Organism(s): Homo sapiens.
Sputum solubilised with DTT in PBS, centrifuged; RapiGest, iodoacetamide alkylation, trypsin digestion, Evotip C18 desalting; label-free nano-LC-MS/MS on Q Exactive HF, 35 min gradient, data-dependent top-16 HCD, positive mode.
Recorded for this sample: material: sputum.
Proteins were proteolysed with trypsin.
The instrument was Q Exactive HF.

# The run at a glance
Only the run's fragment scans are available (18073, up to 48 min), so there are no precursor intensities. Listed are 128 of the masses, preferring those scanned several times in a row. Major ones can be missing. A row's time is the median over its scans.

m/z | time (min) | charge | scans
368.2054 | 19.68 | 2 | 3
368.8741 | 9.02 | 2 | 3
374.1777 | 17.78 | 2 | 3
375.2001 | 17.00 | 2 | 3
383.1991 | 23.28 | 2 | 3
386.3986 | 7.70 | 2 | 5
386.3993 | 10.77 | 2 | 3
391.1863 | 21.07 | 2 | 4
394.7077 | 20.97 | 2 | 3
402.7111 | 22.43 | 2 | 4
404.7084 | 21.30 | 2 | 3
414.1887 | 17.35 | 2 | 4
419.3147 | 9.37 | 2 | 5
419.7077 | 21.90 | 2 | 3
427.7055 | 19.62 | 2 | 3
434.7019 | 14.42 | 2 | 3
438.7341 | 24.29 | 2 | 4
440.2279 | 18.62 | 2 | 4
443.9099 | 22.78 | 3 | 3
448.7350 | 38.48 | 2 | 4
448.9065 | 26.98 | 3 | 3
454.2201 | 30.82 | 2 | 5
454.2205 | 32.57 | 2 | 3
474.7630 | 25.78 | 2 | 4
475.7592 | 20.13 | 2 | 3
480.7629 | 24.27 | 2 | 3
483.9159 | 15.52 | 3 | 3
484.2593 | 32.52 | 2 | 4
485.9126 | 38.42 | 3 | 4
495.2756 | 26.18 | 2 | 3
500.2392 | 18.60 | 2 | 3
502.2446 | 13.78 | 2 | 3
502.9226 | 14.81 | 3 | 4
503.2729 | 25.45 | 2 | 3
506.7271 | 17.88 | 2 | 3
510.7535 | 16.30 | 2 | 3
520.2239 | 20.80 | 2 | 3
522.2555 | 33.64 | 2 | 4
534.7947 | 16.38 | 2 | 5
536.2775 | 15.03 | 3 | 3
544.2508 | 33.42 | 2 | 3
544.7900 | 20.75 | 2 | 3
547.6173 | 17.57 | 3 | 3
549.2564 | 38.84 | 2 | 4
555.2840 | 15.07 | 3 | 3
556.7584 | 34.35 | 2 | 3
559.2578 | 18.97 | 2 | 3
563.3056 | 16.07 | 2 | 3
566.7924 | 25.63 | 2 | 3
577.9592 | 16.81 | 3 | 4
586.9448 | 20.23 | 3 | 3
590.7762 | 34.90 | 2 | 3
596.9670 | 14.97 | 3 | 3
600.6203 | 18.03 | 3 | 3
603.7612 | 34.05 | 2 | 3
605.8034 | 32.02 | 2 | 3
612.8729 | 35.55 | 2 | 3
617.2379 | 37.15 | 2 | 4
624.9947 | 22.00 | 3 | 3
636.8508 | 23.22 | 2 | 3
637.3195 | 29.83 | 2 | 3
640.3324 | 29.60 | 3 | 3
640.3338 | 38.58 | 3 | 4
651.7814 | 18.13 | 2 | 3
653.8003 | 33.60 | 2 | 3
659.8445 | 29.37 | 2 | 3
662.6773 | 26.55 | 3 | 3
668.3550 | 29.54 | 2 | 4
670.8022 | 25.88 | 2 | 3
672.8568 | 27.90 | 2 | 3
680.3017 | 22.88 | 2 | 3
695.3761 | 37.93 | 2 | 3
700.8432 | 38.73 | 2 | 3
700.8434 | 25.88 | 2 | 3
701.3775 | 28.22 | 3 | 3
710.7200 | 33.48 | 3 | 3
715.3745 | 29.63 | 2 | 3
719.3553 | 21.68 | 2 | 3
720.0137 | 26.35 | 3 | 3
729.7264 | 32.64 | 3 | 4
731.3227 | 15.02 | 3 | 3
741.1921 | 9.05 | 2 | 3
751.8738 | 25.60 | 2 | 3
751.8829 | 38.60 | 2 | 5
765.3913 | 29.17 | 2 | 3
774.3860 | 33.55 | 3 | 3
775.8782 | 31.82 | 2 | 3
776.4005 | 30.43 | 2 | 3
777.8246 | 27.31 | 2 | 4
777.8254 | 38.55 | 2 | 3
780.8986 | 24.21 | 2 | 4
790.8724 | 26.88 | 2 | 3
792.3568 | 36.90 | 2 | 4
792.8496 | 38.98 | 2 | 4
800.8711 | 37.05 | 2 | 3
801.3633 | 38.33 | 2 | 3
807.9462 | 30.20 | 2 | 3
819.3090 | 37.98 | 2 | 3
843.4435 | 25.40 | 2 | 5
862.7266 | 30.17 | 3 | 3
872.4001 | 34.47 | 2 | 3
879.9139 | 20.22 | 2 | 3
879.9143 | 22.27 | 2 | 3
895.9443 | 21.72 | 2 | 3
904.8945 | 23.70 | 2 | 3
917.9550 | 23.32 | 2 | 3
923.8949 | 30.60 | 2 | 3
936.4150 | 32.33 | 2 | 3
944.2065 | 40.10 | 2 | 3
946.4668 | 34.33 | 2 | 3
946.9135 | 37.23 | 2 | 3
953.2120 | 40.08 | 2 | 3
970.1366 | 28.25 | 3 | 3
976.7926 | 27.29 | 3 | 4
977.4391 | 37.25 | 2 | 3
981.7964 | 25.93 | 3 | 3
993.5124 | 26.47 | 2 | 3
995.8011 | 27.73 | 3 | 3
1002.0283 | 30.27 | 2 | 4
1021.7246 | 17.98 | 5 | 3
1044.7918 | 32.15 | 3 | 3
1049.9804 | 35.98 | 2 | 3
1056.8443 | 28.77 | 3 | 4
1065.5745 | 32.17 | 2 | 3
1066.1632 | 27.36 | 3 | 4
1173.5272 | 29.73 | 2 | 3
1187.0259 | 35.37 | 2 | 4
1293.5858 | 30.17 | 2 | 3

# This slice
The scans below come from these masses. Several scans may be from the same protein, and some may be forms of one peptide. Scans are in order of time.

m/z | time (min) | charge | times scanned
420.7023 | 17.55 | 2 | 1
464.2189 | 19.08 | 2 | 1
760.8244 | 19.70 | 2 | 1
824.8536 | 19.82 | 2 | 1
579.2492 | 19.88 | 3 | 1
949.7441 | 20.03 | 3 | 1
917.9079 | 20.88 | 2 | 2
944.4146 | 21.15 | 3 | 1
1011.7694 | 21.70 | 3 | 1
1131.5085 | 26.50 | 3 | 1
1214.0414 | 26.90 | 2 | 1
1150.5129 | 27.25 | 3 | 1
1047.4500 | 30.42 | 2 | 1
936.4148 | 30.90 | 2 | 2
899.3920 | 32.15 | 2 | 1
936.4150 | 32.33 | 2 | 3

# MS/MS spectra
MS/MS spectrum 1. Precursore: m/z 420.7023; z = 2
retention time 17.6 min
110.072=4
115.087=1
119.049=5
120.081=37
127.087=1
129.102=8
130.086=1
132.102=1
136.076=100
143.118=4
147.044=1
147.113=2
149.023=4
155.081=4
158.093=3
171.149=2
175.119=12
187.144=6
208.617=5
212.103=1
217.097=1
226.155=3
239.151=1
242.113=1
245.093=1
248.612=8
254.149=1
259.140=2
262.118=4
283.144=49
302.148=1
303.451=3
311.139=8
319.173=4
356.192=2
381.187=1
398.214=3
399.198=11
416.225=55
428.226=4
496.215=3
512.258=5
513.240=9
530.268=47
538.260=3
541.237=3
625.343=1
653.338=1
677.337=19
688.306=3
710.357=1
Explained peaks:
  175.119 y1
  319.173 y3
  416.225 y4
  208.617 y4^2
  530.268 y5
  677.337 y6
  311.139 b2
  158.093 y1-NH3
  302.148 y3-NH3
  398.214 y4-H2O
  399.198 y4-NH3
  512.258 y5-H2O
  513.240 y5-NH3
  283.144 a2
  127.087 int PG-CO
  155.081 int PG
  212.103 int NP
  242.113 int PGS
  262.118 int FN
  120.081 immonium F
  136.076 immonium Y
Rank 1: YFNPGSR
Confidence in the match: near certain, 99%

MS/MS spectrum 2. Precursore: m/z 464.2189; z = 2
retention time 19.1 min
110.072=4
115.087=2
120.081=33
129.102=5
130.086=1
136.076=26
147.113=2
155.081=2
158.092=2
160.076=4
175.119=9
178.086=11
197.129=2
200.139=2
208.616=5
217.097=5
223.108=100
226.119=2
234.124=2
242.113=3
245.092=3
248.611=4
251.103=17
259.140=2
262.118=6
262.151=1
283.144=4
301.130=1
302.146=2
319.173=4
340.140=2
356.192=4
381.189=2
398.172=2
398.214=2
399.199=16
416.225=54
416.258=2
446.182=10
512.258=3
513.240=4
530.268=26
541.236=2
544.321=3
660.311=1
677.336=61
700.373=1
Against scan 1, this peptide measures about 87.03 Da heavier. The peaks in common include scan 1's y1, y3, y4, y4^2, y5 and y6. Shifted by that mass: that scan's b2 to 398.172 (b3 here).
Explained peaks:
  175.119 y1
  262.151 y2
  319.173 y3
  416.225 y4
  208.616 y4^2
  530.268 y5
  677.336 y6
  251.103 b2
  398.172 b3
  158.092 y1-NH3
  302.146 y3-NH3
  398.214 y4-H2O
  399.199 y4-NH3
  512.258 y5-H2O
  513.240 y5-NH3
  660.311 y6-NH3
  223.108 a2
  155.081 int PG
  234.124 int FN-CO
  242.113 int PGS
  262.118 int FN
  120.081 immonium F
  136.076 immonium Y
Rank 1: SYFNPGSR
Confidence in the match: near certain, 99%

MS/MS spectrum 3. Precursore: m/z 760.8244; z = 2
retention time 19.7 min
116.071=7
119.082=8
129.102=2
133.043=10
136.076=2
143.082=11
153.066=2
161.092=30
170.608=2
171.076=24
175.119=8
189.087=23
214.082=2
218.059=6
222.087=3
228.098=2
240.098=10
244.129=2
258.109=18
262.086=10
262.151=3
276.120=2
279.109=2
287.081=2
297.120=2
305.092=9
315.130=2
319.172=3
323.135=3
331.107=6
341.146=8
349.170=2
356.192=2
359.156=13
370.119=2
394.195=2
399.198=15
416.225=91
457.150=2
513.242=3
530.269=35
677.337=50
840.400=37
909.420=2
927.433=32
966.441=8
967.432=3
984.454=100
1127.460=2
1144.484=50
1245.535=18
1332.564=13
Against scan 2, the neutral mass is about 593.21 Da heavier. The peaks in common include that scan's y1, y2, y3, y4, y5 and y6.
Explained peaks:
  175.119 y1
  262.151 y2
  319.172 y3
  416.225 y4
  530.269 y5
  677.337 y6
  840.400 y7
  927.433 y8
  984.454 y9
  1144.484 y10
  1245.535 y11
  1332.564 y12
  189.087 b2
  276.120 b3
  399.198 y4-NH3
  513.242 y5-NH3
  909.420 y8-H2O
  966.441 y9-H2O
  967.432 y9-NH3
  1127.460 y10-NH3
  171.076 b2-H2O
  258.109 b3-H2O
  359.156 b4-H2O
  161.092 a2
  218.059 int C[Carbamidomethyl]G
  262.086 int TC[Carbamidomethyl]
  287.081 int C[Carbamidomethyl]GS-H2O
  305.092 int C[Carbamidomethyl]GS
  133.043 immonium C(cam)
  136.076 immonium Y
Rank 1: TSSTC[Carbamidomethyl]GSYFNPGSR
Confidence in the match: near certain, 99%

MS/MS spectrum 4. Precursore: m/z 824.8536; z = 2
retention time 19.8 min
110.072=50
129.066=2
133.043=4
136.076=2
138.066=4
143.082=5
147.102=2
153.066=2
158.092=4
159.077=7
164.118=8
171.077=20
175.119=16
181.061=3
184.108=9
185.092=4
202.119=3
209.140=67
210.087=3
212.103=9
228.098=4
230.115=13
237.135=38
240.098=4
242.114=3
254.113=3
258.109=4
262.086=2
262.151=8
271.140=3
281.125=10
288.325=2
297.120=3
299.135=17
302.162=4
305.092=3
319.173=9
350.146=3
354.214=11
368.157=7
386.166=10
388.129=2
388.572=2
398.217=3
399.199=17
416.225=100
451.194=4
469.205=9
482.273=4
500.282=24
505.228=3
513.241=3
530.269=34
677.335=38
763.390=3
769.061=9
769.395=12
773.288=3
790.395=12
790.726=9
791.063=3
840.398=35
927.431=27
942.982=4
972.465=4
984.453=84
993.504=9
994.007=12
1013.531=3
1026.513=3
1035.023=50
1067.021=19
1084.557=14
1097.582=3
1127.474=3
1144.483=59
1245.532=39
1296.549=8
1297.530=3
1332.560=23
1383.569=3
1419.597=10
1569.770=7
Relative to scan 3, the neutral mass is about 128.06 Da heavier. Shared peaks include that scan's y5, y6, y7, y8, y9, y10, y11 and y12.
Explained peaks:
  175.119 y1
  262.151 y2
  319.173 y3
  416.225 y4
  530.269 y5
  677.335 y6
  840.398 y7
  927.431 y8
  984.453 y9
  1144.483 y10
  1245.532 y11
  1332.560 y12
  1419.597 y13
  129.066 b2
  230.115 b3
  505.228 b6
  158.092 y1-NH3
  398.217 y4-H2O
  399.199 y4-NH3
  513.241 y5-NH3
  212.103 b3-H2O
  299.135 b4-H2O
  386.166 b5-H2O
  202.119 a3
  159.077 int GT
  242.114 int PGS
  262.086 int TC[Carbamidomethyl]
  305.092 int C[Carbamidomethyl]GS
  133.043 immonium C(cam)
  136.076 immonium Y
Rank 1: AGTSSTC[Carbamidomethyl]GSYFNPGSR
Confidence in the match: near certain, 99%

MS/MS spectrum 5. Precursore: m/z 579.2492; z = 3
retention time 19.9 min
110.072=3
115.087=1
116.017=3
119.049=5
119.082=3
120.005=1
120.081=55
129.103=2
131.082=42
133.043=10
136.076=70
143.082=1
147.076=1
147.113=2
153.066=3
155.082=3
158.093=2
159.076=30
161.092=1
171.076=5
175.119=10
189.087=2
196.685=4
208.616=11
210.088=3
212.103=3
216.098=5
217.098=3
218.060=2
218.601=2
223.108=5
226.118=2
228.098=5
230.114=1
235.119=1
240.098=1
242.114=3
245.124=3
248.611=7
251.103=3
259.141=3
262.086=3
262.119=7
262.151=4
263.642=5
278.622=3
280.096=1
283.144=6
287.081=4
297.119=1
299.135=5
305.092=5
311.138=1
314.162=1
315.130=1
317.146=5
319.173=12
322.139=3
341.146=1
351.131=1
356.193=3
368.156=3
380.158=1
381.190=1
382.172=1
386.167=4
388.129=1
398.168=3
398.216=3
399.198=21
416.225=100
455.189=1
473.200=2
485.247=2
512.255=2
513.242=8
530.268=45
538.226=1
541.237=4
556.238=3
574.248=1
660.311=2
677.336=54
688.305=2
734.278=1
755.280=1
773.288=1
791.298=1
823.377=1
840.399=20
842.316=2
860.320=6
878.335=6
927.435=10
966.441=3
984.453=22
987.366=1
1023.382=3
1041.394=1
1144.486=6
Against scan 4, the neutral mass is about 87.03 Da heavier. The peaks in common include scan 4's y3, y4, y5, y6, y7, y8, y9 and y10. Shifted by that mass: that scan's b2 to 216.098 (b3 here), b3 to 317.146 (b4 here).
Explained peaks:
  175.119 y1
  262.151 y2
  319.173 y3
  416.225 y4
  208.616 y4^2
  530.268 y5
  677.336 y6
  840.399 y7
  927.435 y8
  984.453 y9
  1144.486 y10
  159.076 b2
  216.098 b3
  317.146 b4
  158.093 y1-NH3
  245.124 y2-NH3
  398.216 y4-H2O
  399.198 y4-NH3
  512.255 y5-H2O
  513.242 y5-NH3
  660.311 y6-NH3
  823.377 y7-NH3
  966.441 y9-H2O
  299.135 b4-H2O
  386.167 b5-H2O
  473.200 b6-H2O
  574.248 b7-H2O
  734.278 b8-H2O
  791.298 b9-H2O
  878.335 b10-H2O
  1041.394 b11-H2O
  131.082 a2
  155.082 int PG
  161.092 int TS-CO
  171.076 int TS-H2O
  189.087 int TS
  212.103 int NP
  218.060 int C[Carbamidomethyl]G
  223.108 int SY-CO
  230.114 int AGT
  242.114 int PGS
  251.103 int SY
  262.086 int TC[Carbamidomethyl]
  262.119 int FN
  283.144 int YF-CO
  287.081 int C[Carbamidomethyl]GS-H2O
  305.092 int C[Carbamidomethyl]GS
  311.138 int YF
  380.158 int SYF-H2O
  398.168 int SYF
  455.189 int GSYF
  120.081 immonium F
  133.043 immonium C(cam)
  136.076 immonium Y
Rank 1: SAGTSSTC[Carbamidomethyl]GSYFNPGSR
Confidence in the match: near certain, 99%

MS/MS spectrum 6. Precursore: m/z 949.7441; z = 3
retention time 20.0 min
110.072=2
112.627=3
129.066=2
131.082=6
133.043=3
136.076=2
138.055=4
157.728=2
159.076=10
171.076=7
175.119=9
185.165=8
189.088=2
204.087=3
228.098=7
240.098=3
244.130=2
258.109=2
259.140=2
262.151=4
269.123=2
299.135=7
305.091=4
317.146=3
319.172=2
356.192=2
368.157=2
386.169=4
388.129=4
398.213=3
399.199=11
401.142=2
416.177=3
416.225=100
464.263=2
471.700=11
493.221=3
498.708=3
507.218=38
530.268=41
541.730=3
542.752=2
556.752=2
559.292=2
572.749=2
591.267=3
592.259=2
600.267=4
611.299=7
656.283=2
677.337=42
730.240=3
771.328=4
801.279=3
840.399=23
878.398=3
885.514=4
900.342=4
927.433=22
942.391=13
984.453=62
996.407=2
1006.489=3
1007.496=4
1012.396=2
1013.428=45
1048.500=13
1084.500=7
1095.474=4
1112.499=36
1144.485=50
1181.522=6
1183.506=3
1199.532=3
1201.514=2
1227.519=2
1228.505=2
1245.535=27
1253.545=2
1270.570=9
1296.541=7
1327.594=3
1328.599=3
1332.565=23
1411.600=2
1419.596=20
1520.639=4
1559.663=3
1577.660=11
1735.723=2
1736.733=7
Relative to scan 5, the neutral mass is about 1111.48 Da heavier. Shared peaks include that scan's y3, y4, y5, y6, y7, y8, y9 and y10. Moved by the same mass: scan 5's b2 to 1270.570 (b12 here), b3 to 1327.594 (b13 here).
Explained peaks:
  175.119 y1
  262.151 y2
  319.172 y3
  416.225 y4
  530.268 y5
  677.337 y6
  840.399 y7
  927.433 y8
  984.453 y9
  1144.485 y10
  572.749 y10^2
  1245.535 y11
  1332.565 y12
  1419.596 y13
  1520.639 y14
  1577.660 y15
  1735.723 y17
  464.263 b4
  611.299 b5
  771.328 b6
  386.169 b6^2
  942.391 b8
  471.700 b8^2
  1013.428 b9
  507.218 b9^2
  1112.499 b10
  556.752 b10^2
  1199.532 b11
  600.267 b11^2
  1270.570 b12
  1327.594 b13
  398.213 y4-H2O
  399.199 y4-NH3
  1227.519 y11-H2O
  1228.505 y11-NH3
  1559.663 y15-H2O
  878.398 b8-CH4SO
  996.407 b9-NH3
  498.708 b9-NH3^2
  1048.500 b10-CH4SO
  1095.474 b10-NH3
  1181.522 b11-H2O
  591.267 b11-H2O^2
  1253.545 b12-NH3
  1411.600 b14-NH3
  185.165 a2
  1084.500 a10
  129.066 int AG
  131.082 int SA-CO
  159.076 int SA
  171.076 int TS-H2O
  189.088 int TS
  269.123 int NPG
  305.091 int C[Carbamidomethyl]GS
  317.146 int SAGT
  110.072 immonium H
  133.043 immonium C(cam)
  136.076 immonium Y
  1328.599 b13+i
Rank 1: VINHM[Oxidation]C[Carbamidomethyl]GNAVSAGTSSTC[Carbamidomethyl]GSYFNPGSR
Confidence in the match: near certain, 99%

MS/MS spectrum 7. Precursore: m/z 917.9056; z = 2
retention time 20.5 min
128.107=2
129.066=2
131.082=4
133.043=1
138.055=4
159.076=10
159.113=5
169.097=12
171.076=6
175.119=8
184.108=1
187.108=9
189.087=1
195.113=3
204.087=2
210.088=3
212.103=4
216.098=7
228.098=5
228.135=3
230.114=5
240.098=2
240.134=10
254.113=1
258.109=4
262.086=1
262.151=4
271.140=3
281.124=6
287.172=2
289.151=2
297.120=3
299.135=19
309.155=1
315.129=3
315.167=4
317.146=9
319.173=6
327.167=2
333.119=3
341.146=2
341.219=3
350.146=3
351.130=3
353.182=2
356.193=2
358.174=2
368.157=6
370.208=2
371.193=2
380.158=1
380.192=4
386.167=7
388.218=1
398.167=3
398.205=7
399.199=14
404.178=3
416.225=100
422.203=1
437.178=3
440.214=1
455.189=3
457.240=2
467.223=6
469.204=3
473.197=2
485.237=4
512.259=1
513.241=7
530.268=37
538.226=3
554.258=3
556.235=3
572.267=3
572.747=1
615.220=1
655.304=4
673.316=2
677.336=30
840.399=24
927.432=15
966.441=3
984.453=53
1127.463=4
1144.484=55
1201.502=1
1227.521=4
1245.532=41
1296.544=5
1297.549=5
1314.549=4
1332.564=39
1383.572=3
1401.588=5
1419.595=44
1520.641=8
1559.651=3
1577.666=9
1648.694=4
Compared with scan 5, the neutral mass is about 99.07 Da heavier. Recurring here: scan 5's y3, y4, y5, y6, y7, y8, y9 and y10. Moved by the same mass: that scan's b3 to 315.167 (b4 here).
Explained peaks:
  175.119 y1
  262.151 y2
  319.173 y3
  416.225 y4
  530.268 y5
  677.336 y6
  840.399 y7
  927.432 y8
  984.453 y9
  1144.484 y10
  572.747 y10^2
  1245.532 y11
  1332.564 y12
  1520.641 y14
  1577.666 y15
  1648.694 y16
  187.108 b2
  315.167 b4
  1419.595 b14
  399.199 y4-NH3
  512.259 y5-H2O
  513.241 y5-NH3
  966.441 y9-H2O
  1127.463 y10-NH3
  1227.521 y11-H2O
  1314.549 y12-H2O
  1559.651 y15-H2O
  169.097 b2-H2O
  240.134 b3-H2O
  398.205 b5-H2O
  485.237 b6-H2O
  572.267 b7-H2O
  673.316 b8-H2O
  159.113 a2
  287.172 a4
  129.066 int AG
  131.082 int SA-CO
  159.076 int SA
  171.076 int TS-H2O
  184.108 int NP-CO
  189.087 int TS
  212.103 int NP
  216.098 int SAG
  230.114 int AGT
  262.086 int TC[Carbamidomethyl]
  317.146 int SAGT
  455.189 int GSYF
  133.043 immonium C(cam)
Rank 1: VSAGTSSTC[Carbamidomethyl]GSYFNPGSR
Confidence in the match: near certain, 99%

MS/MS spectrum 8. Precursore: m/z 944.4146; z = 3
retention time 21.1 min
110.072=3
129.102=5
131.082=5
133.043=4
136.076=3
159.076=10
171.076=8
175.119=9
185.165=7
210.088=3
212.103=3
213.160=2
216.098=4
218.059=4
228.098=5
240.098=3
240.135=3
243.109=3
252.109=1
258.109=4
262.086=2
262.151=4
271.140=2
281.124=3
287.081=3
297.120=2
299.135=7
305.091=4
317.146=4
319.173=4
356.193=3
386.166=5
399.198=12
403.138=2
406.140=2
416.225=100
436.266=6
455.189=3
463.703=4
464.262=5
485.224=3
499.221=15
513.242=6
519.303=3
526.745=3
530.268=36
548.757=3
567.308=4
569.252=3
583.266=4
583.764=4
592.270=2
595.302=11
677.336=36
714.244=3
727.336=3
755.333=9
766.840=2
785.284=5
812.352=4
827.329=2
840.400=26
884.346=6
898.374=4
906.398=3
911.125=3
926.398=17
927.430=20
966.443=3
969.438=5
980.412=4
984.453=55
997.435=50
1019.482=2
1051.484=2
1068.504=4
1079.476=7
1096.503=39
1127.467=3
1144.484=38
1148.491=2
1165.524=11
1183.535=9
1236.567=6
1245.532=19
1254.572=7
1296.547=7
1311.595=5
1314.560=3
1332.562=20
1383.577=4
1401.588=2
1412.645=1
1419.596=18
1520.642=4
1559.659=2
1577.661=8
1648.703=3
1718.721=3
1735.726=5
Against scan 6, this peptide measures about 15.99 Da lighter. Recurring here: that scan's y9, y10, y11, y12, y13, y14, y15 and y17. Moved by the same mass, divided by the ion's charge: scan 6's b5 to 595.302, b6 to 755.333, b8 to 926.398, b8^2 to 463.703, b9 to 997.435.
Explained peaks:
  175.119 y1
  262.151 y2
  319.173 y3
  416.225 y4
  530.268 y5
  677.336 y6
  840.400 y7
  927.430 y8
  984.453 y9
  1144.484 y10
  1245.532 y11
  1332.562 y12
  1419.596 y13
  1520.642 y14
  1577.661 y15
  1648.703 y16
  1735.726 y17
  213.160 b2
  464.262 b4
  595.302 b5
  755.333 b6
  812.352 b7
  926.398 b8
  463.703 b8^2
  997.435 b9
  499.221 b9^2
  1096.503 b10
  548.757 b10^2
  1183.535 b11
  592.270 b11^2
  1254.572 b12
  1311.595 b13
  1412.645 b14
  399.198 y4-NH3
  513.242 y5-NH3
  966.443 y9-H2O
  1127.467 y10-NH3
  1314.560 y12-H2O
  1401.588 y13-H2O
  1559.659 y15-H2O
  1718.721 y17-NH3
  455.189 b8-NH3^2
  980.412 b9-NH3
  1079.476 b10-NH3
  1165.524 b11-H2O
  583.266 b11-H2O^2
  583.764 b11-NH3^2
  1236.567 b12-H2O
  185.165 a2
  436.266 a4
  567.308 a5
  727.336 a6
  969.438 a9
  1068.504 a10
  131.082 int SA-CO
  159.076 int SA
  212.103 int NP
  216.098 int SAG
  218.059 int C[Carbamidomethyl]G
  243.109 int GNA
  252.109 int NH
  262.086 int TC[Carbamidomethyl]
  287.081 int C[Carbamidomethyl]GS-H2O
  305.091 int C[Carbamidomethyl]GS
  317.146 int SAGT
  403.138 int C[Carbamidomethyl]GNA
  406.140 int STC[Carbamidomethyl]G
  110.072 immonium H
  133.043 immonium C(cam)
  136.076 immonium Y
Rank 1: VINHMC[Carbamidomethyl]GNAVSAGTSSTC[Carbamidomethyl]GSYFNPGSR
Confidence in the match: near certain, 99%

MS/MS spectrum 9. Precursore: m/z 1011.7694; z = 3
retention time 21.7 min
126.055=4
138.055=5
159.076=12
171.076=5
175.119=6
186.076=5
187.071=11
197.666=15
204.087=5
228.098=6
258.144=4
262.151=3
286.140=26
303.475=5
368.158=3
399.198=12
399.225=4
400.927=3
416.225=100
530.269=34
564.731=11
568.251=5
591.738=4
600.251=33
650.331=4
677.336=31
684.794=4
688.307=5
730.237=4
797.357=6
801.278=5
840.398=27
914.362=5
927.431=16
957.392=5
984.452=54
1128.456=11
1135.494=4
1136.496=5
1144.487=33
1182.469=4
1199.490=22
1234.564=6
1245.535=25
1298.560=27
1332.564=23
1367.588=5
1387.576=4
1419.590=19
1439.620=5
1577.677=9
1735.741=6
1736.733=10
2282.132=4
Against scan 6, the neutral mass is about 186.08 Da heavier. Shared peaks include scan 6's y8, y9, y10, y11, y12, y13, y15 and y17. Shifted by that mass, divided by the ion's charge: scan 6's b4 to 650.331 (b6 here), b5 to 797.357 (b7 here), b6 to 957.392 (b8 here), b8 to 1128.456 (b10 here), b8^2 to 564.731 (b10^2 here).
Explained peaks:
  175.119 y1
  262.151 y2
  416.225 y4
  530.269 y5
  677.336 y6
  840.398 y7
  927.431 y8
  984.452 y9
  1144.487 y10
  1245.535 y11
  1332.564 y12
  1419.590 y13
  1577.677 y15
  1735.741 y17
  187.071 b2
  286.140 b3
  399.225 b4
  650.331 b6
  797.357 b7
  957.392 b8
  1128.456 b10
  564.731 b10^2
  1199.490 b11
  600.251 b11^2
  1298.560 b12
  399.198 y4-NH3
  1135.494 b11-CH4SO
  1182.469 b11-NH3
  591.738 b11-NH3^2
  1234.564 b12-CH4SO
  1367.588 b13-H2O
  159.076 a2
  258.144 a3
  1136.496 b11-CH4SO+i
  1736.733 y17+i
Rank 1: DAVINHM[Oxidation]C[Carbamidomethyl]GNAVSAGTSSTC[Carbamidomethyl]GSYFNPGSR
Confidence in the match: near certain, 99%

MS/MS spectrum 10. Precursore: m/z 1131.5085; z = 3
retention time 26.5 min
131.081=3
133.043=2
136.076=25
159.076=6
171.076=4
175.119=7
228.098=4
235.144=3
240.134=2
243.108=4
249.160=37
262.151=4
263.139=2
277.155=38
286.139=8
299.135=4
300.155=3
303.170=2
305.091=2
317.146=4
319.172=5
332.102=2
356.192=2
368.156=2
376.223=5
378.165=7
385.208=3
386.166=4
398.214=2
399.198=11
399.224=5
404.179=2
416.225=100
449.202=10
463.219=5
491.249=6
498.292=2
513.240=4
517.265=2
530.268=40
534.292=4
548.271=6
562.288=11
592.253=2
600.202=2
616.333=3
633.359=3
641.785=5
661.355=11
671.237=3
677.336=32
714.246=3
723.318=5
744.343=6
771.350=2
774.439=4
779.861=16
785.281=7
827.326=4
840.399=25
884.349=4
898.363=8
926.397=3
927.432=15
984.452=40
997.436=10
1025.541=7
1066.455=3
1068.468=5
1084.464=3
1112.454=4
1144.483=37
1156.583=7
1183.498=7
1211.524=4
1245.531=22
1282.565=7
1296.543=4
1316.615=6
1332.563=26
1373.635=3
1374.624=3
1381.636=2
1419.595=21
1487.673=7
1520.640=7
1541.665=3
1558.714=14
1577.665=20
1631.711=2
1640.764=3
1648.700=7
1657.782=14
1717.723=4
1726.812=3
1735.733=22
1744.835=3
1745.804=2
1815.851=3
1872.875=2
Against scan 8, this peptide measures about 561.28 Da heavier. The peaks in common include scan 8's y10, y11, y12, y13, y14, y15, y16 and y17. Moved by the same mass: scan 8's b2 to 774.439 (b7 here), b4 to 1025.541 (b9 here), b5 to 1156.583 (b10 here), b6 to 1316.615 (b11 here), b7 to 1373.635 (b12 here).
Explained peaks:
  175.119 y1
  262.151 y2
  319.172 y3
  416.225 y4
  530.268 y5
  677.336 y6
  840.399 y7
  927.432 y8
  984.452 y9
  1144.483 y10
  1245.531 y11
  1332.563 y12
  1419.595 y13
  1520.640 y14
  1577.665 y15
  1648.700 y16
  1735.733 y17
  277.155 b2
  376.223 b3
  491.249 b4
  562.288 b5
  661.355 b6
  774.439 b7
  1025.541 b9
  1156.583 b10
  1316.615 b11
  1373.635 b12
  1487.673 b13
  744.343 b13^2
  1558.714 b14
  779.861 b14^2
  1657.782 b15
  1815.851 b17
  1872.875 b18
  398.214 y4-H2O
  399.198 y4-NH3
  513.240 y5-NH3
  1717.723 y17-H2O
  1631.711 y31-NH3^2
  771.350 b14-NH3^2
  1640.764 b15-NH3
  1726.812 b16-H2O
  249.160 a2
  534.292 a5
  633.359 a6
  131.081 int SA-CO
  159.076 int SA
  235.144 int YV-CO
  243.108 int GNA
  263.139 int YV
  286.139 int VDA
  305.091 int C[Carbamidomethyl]GS
  317.146 int SAGT
  332.102 int C[Carbamidomethyl]GN
  378.165 int YVD
  385.208 int VDAV
  399.224 int DAVI
  449.202 int YVDA
  133.043 immonium C(cam)
  136.076 immonium Y
Rank 1: IYVDAVINHMC[Carbamidomethyl]GNAVSAGTSSTC[Carbamidomethyl]GSYFNPGSR
Confidence in the match: near certain, 99%

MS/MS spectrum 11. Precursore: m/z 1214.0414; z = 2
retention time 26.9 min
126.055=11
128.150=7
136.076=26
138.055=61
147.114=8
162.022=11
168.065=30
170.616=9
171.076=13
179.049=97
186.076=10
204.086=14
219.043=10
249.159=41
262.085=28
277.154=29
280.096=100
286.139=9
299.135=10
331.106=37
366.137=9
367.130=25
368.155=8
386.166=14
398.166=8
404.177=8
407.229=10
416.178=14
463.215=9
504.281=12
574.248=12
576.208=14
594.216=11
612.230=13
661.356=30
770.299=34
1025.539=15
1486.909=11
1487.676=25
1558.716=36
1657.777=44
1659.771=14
Relative to scan 10, the neutral mass is about 965.44 Da lighter. The peaks in common include scan 10's b2, b6, b9, b13, b14 and b15. Shifted by that mass: scan 10's y10 to 179.049 (y1 here), y11 to 280.096 (y2 here), y12 to 367.130 (y3 here), y15 to 612.230 (y6 here), y17 to 770.299 (y8 here).
Explained peaks:
  179.049 y1
  280.096 y2
  367.130 y3
  612.230 y6
  770.299 y8
  277.154 b2
  661.356 b6
  1025.539 b9
  1487.676 b13
  1558.716 b14
  1657.777 b15
  262.085 y2-H2O
  594.216 y6-H2O
  249.159 a2
  286.139 int VDA
  136.076 immonium Y
Rank 1: IYVDAVINHMC[Carbamidomethyl]GNAVSAGTSSTC[Carbamidomethyl]
Confidence in the match: very likely, 90%

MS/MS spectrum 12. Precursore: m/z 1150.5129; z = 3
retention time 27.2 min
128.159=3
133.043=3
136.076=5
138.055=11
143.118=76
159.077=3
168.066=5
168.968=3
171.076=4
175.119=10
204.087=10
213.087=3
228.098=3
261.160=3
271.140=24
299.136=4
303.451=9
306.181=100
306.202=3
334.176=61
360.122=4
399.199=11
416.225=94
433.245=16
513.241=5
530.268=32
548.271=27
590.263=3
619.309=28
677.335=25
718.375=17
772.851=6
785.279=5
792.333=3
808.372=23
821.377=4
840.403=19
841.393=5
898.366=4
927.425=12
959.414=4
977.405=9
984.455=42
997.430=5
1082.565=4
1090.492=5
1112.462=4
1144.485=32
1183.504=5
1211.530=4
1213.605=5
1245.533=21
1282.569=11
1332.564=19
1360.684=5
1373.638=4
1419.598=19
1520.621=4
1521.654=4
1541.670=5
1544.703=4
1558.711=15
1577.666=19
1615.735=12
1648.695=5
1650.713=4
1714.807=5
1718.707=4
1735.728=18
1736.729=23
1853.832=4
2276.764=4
Compared with scan 10, the neutral mass is about 57.01 Da heavier. Recurring here: scan 10's y9, y10, y11, y12, y13, y15, y16 and y17. Moved by the same mass: scan 10's b2 to 334.176, b3 to 433.245, b4 to 548.271, b5 to 619.309, b6 to 718.375.
Explained peaks:
  175.119 y1
  416.225 y4
  530.268 y5
  677.335 y6
  840.403 y7
  927.425 y8
  984.455 y9
  1144.485 y10
  1245.533 y11
  1332.564 y12
  1419.598 y13
  1577.666 y15
  1648.695 y16
  1735.728 y17
  334.176 b2
  433.245 b3
  548.271 b4
  619.309 b5
  718.375 b6
  1082.565 b9
  1213.605 b10
  1373.638 b11
  1544.703 b13
  772.851 b13^2
  1615.735 b14
  808.372 b14^2
  1714.807 b15
  399.199 y4-NH3
  513.241 y5-NH3
  1718.707 y17-NH3
  143.118 a1
  306.181 a2
  159.077 int SA
  133.043 immonium C(cam)
  136.076 immonium Y
  1736.729 y17+i
Rank 1: [Carbamidomethyl]-IYVDAVINHMC[Carbamidomethyl]GNAVSAGTSSTC[Carbamidomethyl]GSYFNPGSR
Confidence in the match: likely, 70%
Could also be: something unlisted [long shot, 30%]

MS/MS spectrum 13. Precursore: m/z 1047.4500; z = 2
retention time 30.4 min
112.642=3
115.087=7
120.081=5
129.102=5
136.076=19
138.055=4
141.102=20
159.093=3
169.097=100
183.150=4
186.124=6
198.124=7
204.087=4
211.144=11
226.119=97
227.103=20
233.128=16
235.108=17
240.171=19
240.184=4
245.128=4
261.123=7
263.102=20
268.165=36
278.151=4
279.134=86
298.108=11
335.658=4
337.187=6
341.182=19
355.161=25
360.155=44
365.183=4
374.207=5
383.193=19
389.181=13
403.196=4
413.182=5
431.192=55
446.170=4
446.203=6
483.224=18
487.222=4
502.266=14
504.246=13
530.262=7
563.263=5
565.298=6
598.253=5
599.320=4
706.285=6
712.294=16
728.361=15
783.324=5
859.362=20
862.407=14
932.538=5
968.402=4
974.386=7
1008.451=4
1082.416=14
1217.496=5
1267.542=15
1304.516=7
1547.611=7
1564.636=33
Explained peaks:
  298.108 y2
  483.224 y4
  598.253 y5
  712.294 y6
  859.362 y7
  974.386 y8
  1217.496 y10
  1304.516 y11
  1564.636 y13
  263.102 b2
  360.155 b3
  431.192 b4
  530.262 b5
  129.102 y1-H2O
  1547.611 y13-NH3
  413.182 b4-H2O
  235.108 a2
  403.196 a4
  502.266 a5
  268.165 int PAV
  446.170 int SGWD
  706.285 int PYSGWD
  120.081 immonium F
  136.076 immonium Y
  159.093 immonium W
Rank 1: DFPAVPYSGWDFNDGKC[Trioxidation]K
Confidence in the match: very likely, 85%
Could also be: something unlisted [long shot, 15%]

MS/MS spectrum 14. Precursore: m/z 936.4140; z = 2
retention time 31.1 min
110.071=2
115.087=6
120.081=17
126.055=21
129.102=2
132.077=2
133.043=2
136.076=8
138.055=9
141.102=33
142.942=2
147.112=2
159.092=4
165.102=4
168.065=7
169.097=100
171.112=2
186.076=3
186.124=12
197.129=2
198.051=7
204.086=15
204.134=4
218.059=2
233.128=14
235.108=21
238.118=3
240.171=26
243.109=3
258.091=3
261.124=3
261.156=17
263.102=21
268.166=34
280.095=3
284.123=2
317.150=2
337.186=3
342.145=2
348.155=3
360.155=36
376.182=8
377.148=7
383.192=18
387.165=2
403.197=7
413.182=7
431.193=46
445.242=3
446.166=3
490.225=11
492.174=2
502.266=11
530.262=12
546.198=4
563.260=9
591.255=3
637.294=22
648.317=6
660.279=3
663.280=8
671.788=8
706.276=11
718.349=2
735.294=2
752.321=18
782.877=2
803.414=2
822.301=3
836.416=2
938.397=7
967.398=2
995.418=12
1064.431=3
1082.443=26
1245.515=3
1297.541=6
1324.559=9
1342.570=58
Compared with scan 13, the neutral mass is about 222.07 Da lighter. The peaks in common include scan 13's b2, b3, b4 and b5. Moved by the same mass: that scan's y5 to 376.182 (y3 here), y6 to 490.225 (y4 here), y7 to 637.294 (y5 here), y8 to 752.321 (y6 here), y10 to 995.418 (y8 here).
Explained peaks:
  147.112 y1
  204.134 y2
  376.182 y3
  490.225 y4
  637.294 y5
  752.321 y6
  938.397 y7
  995.418 y8
  1245.515 y10
  1342.570 y11
  671.788 y11^2
  263.102 b2
  360.155 b3
  431.193 b4
  530.262 b5
  129.102 y1-H2O
  186.124 y2-H2O
  735.294 y6-NH3
  1324.559 y11-H2O
  663.280 y11-NH3^2
  342.145 b3-H2O
  413.182 b4-H2O
  235.108 a2
  403.197 a4
  502.266 a5
  141.102 int PA-CO
  169.097 int PA
  171.112 int AV
  197.129 int VP
  233.128 int PY-CO
  261.124 int PY
  268.166 int PAV
  348.155 int PYS
  377.148 int DFN
  446.166 int SGWD
  591.255 int PYSGW
  120.081 immonium F
  136.076 immonium Y
  159.092 immonium W
Rank 1: DFPAVPYSGWDFND[Carbamidomethyl]GK
Confidence in the match: likely, 65%
Could also be: DFPAVPYSGWDFNDGK[Carbamidomethyl] [long shot, 5%]; something unlisted [long shot, 30%]
Too few site-determining ions to place the modification firmly.

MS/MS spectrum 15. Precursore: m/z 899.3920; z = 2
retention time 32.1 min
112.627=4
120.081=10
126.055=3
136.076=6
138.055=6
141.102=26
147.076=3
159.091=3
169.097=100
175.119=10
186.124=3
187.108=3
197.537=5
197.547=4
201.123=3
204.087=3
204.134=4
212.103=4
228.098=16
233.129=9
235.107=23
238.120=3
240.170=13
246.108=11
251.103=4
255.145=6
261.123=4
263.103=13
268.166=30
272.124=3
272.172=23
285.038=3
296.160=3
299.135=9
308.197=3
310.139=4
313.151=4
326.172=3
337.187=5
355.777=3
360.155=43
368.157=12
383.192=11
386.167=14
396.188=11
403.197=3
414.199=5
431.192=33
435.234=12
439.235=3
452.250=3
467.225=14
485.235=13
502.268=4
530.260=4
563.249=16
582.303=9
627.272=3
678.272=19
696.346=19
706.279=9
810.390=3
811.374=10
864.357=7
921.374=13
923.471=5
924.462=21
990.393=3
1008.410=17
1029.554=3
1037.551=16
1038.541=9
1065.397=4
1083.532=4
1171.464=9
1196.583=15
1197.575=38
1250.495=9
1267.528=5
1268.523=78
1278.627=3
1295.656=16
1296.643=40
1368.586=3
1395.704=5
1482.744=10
Compared with scan 13, the neutral mass is about 296.12 Da lighter. Recurring here: scan 13's b2, b3, b4 and b5. Shifted by that mass: scan 13's y7 to 563.249 (y5 here), y8 to 678.272 (y6 here), y10 to 921.374 (y8 here), y11 to 1008.410 (y9 here), y13 to 1268.523 (y11 here).
Explained peaks:
  204.134 y2
  563.249 y5
  678.272 y6
  864.357 y7
  921.374 y8
  1008.410 y9
  1171.464 y10
  1268.523 y11
  263.103 b2
  360.155 b3
  431.192 b4
  530.260 b5
  186.124 y2-H2O
  187.108 y2-NH3
  990.393 y9-H2O
  235.107 a2
  403.197 a4
  502.268 a5
  268.166 int PAV
  706.279 int PYSGWD
  120.081 immonium F
  136.076 immonium Y
  159.091 immonium W
Rank 1: DFPAVPYSGWDFN[Ammonia-loss]DGK
Confidence in the match: likely, 70%
Could also be: something unlisted [long shot, 30%]

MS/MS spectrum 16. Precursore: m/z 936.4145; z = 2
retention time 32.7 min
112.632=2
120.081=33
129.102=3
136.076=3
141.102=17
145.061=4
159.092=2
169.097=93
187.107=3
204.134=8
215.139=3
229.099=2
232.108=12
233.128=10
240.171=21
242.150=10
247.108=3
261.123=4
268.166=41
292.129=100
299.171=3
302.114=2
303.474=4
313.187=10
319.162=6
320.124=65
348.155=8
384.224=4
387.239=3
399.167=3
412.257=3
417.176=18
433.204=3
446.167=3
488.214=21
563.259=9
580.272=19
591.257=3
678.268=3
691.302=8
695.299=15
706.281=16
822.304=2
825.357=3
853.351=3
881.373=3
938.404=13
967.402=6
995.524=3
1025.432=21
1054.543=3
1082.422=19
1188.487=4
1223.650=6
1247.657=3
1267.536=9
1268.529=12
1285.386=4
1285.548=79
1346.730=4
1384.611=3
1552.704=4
Explained peaks:
  204.134 y2
  319.162 y3
  433.204 y4
  580.272 y5
  695.299 y6
  881.373 y7
  938.404 y8
  1025.432 y9
  1188.487 y10
  1285.548 y11
  1384.611 y12
  1552.704 y14
  320.124 b2
  417.176 b3
  488.214 b4
  129.102 y1-H2O
  187.107 y2-NH3
  678.268 y6-NH3
  1267.536 y11-H2O
  1268.529 y11-NH3
  302.114 b2-H2O
  399.167 b3-H2O
  145.061 a1
  292.129 a2
  141.102 int PA-CO
  169.097 int PA
  233.128 int PY-CO
  261.123 int PY
  268.166 int PAV
  348.155 int PYS
  446.167 int SGWD
  591.257 int PYSGW
  706.281 int PYSGWD
  120.081 immonium F
  136.076 immonium Y
  159.092 immonium W
Rank 1: [Carbamidomethyl]-DFPAVPYSGWDFNDGK
Confidence in the match: likely, 70%
Could also be: something unlisted [long shot, 30%]

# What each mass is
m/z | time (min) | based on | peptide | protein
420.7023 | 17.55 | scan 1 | YFNPGSR | AMY1A (or a close relative)
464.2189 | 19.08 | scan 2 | SYFNPGSR | AMY1A (or a close relative)
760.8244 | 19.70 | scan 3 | TSSTC[Carbamidomethyl]GSYFNPGSR | AMY1A (or a close relative)
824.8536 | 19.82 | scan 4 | AGTSSTC[Carbamidomethyl]GSYFNPGSR | AMY1A (or a close relative)
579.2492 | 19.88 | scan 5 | SAGTSSTC[Carbamidomethyl]GSYFNPGSR | AMY1A (or a close relative)
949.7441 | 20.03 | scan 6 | VINHM[Oxidation]C[Carbamidomethyl]GNAVSAGTSSTC[Carbamidomethyl]GSYFNPGSR | AMY1A (or a close relative)
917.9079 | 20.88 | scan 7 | VSAGTSSTC[Carbamidomethyl]GSYFNPGSR | AMY1A (or a close relative)
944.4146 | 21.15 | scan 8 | VINHMC[Carbamidomethyl]GNAVSAGTSSTC[Carbamidomethyl]GSYFNPGSR | AMY1A (or a close relative)
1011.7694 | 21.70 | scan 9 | DAVINHM[Oxidation]C[Carbamidomethyl]GNAVSAGTSSTC[Carbamidomethyl]GSYFNPGSR | AMY1A (or a close relative)
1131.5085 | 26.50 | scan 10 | IYVDAVINHMC[Carbamidomethyl]GNAVSAGTSSTC[Carbamidomethyl]GSYFNPGSR | AMY1A (or a close relative)
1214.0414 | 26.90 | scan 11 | IYVDAVINHMC[Carbamidomethyl]GNAVSAGTSSTC[Carbamidomethyl] | AMY1A (or a close relative)
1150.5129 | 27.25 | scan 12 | [Carbamidomethyl]-IYVDAVINHMC[Carbamidomethyl]GNAVSAGTSSTC[Carbamidomethyl]GSYFNPGSR (uncertain) | AMY1A (or a close relative), if the peptide is right
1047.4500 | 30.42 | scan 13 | DFPAVPYSGWDFNDGKC[Trioxidation]K | AMY1A (or a close relative)
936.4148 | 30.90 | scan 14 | DFPAVPYSGWDFND[Carbamidomethyl]GK (uncertain) | AMY1A (or a close relative), if the peptide is right
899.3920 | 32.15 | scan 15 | DFPAVPYSGWDFN[Ammonia-loss]DGK (uncertain) | AMY1A (or a close relative), if the peptide is right
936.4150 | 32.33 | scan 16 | [Carbamidomethyl]-DFPAVPYSGWDFNDGK (uncertain) | AMY1A (or a close relative), if the peptide is right

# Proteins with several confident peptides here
- Scans 1, 2, 3, 4, 5, 6, 7, 8, 9, 10, 11 and 13: 11 peptides of Alpha-amylase 1A (AMY1A, P0DUB6). These scans cover residues 108-157 of its 511 residues. Each could also come from a close relative. Scans 12, 14, 15 and 16 may belong here too.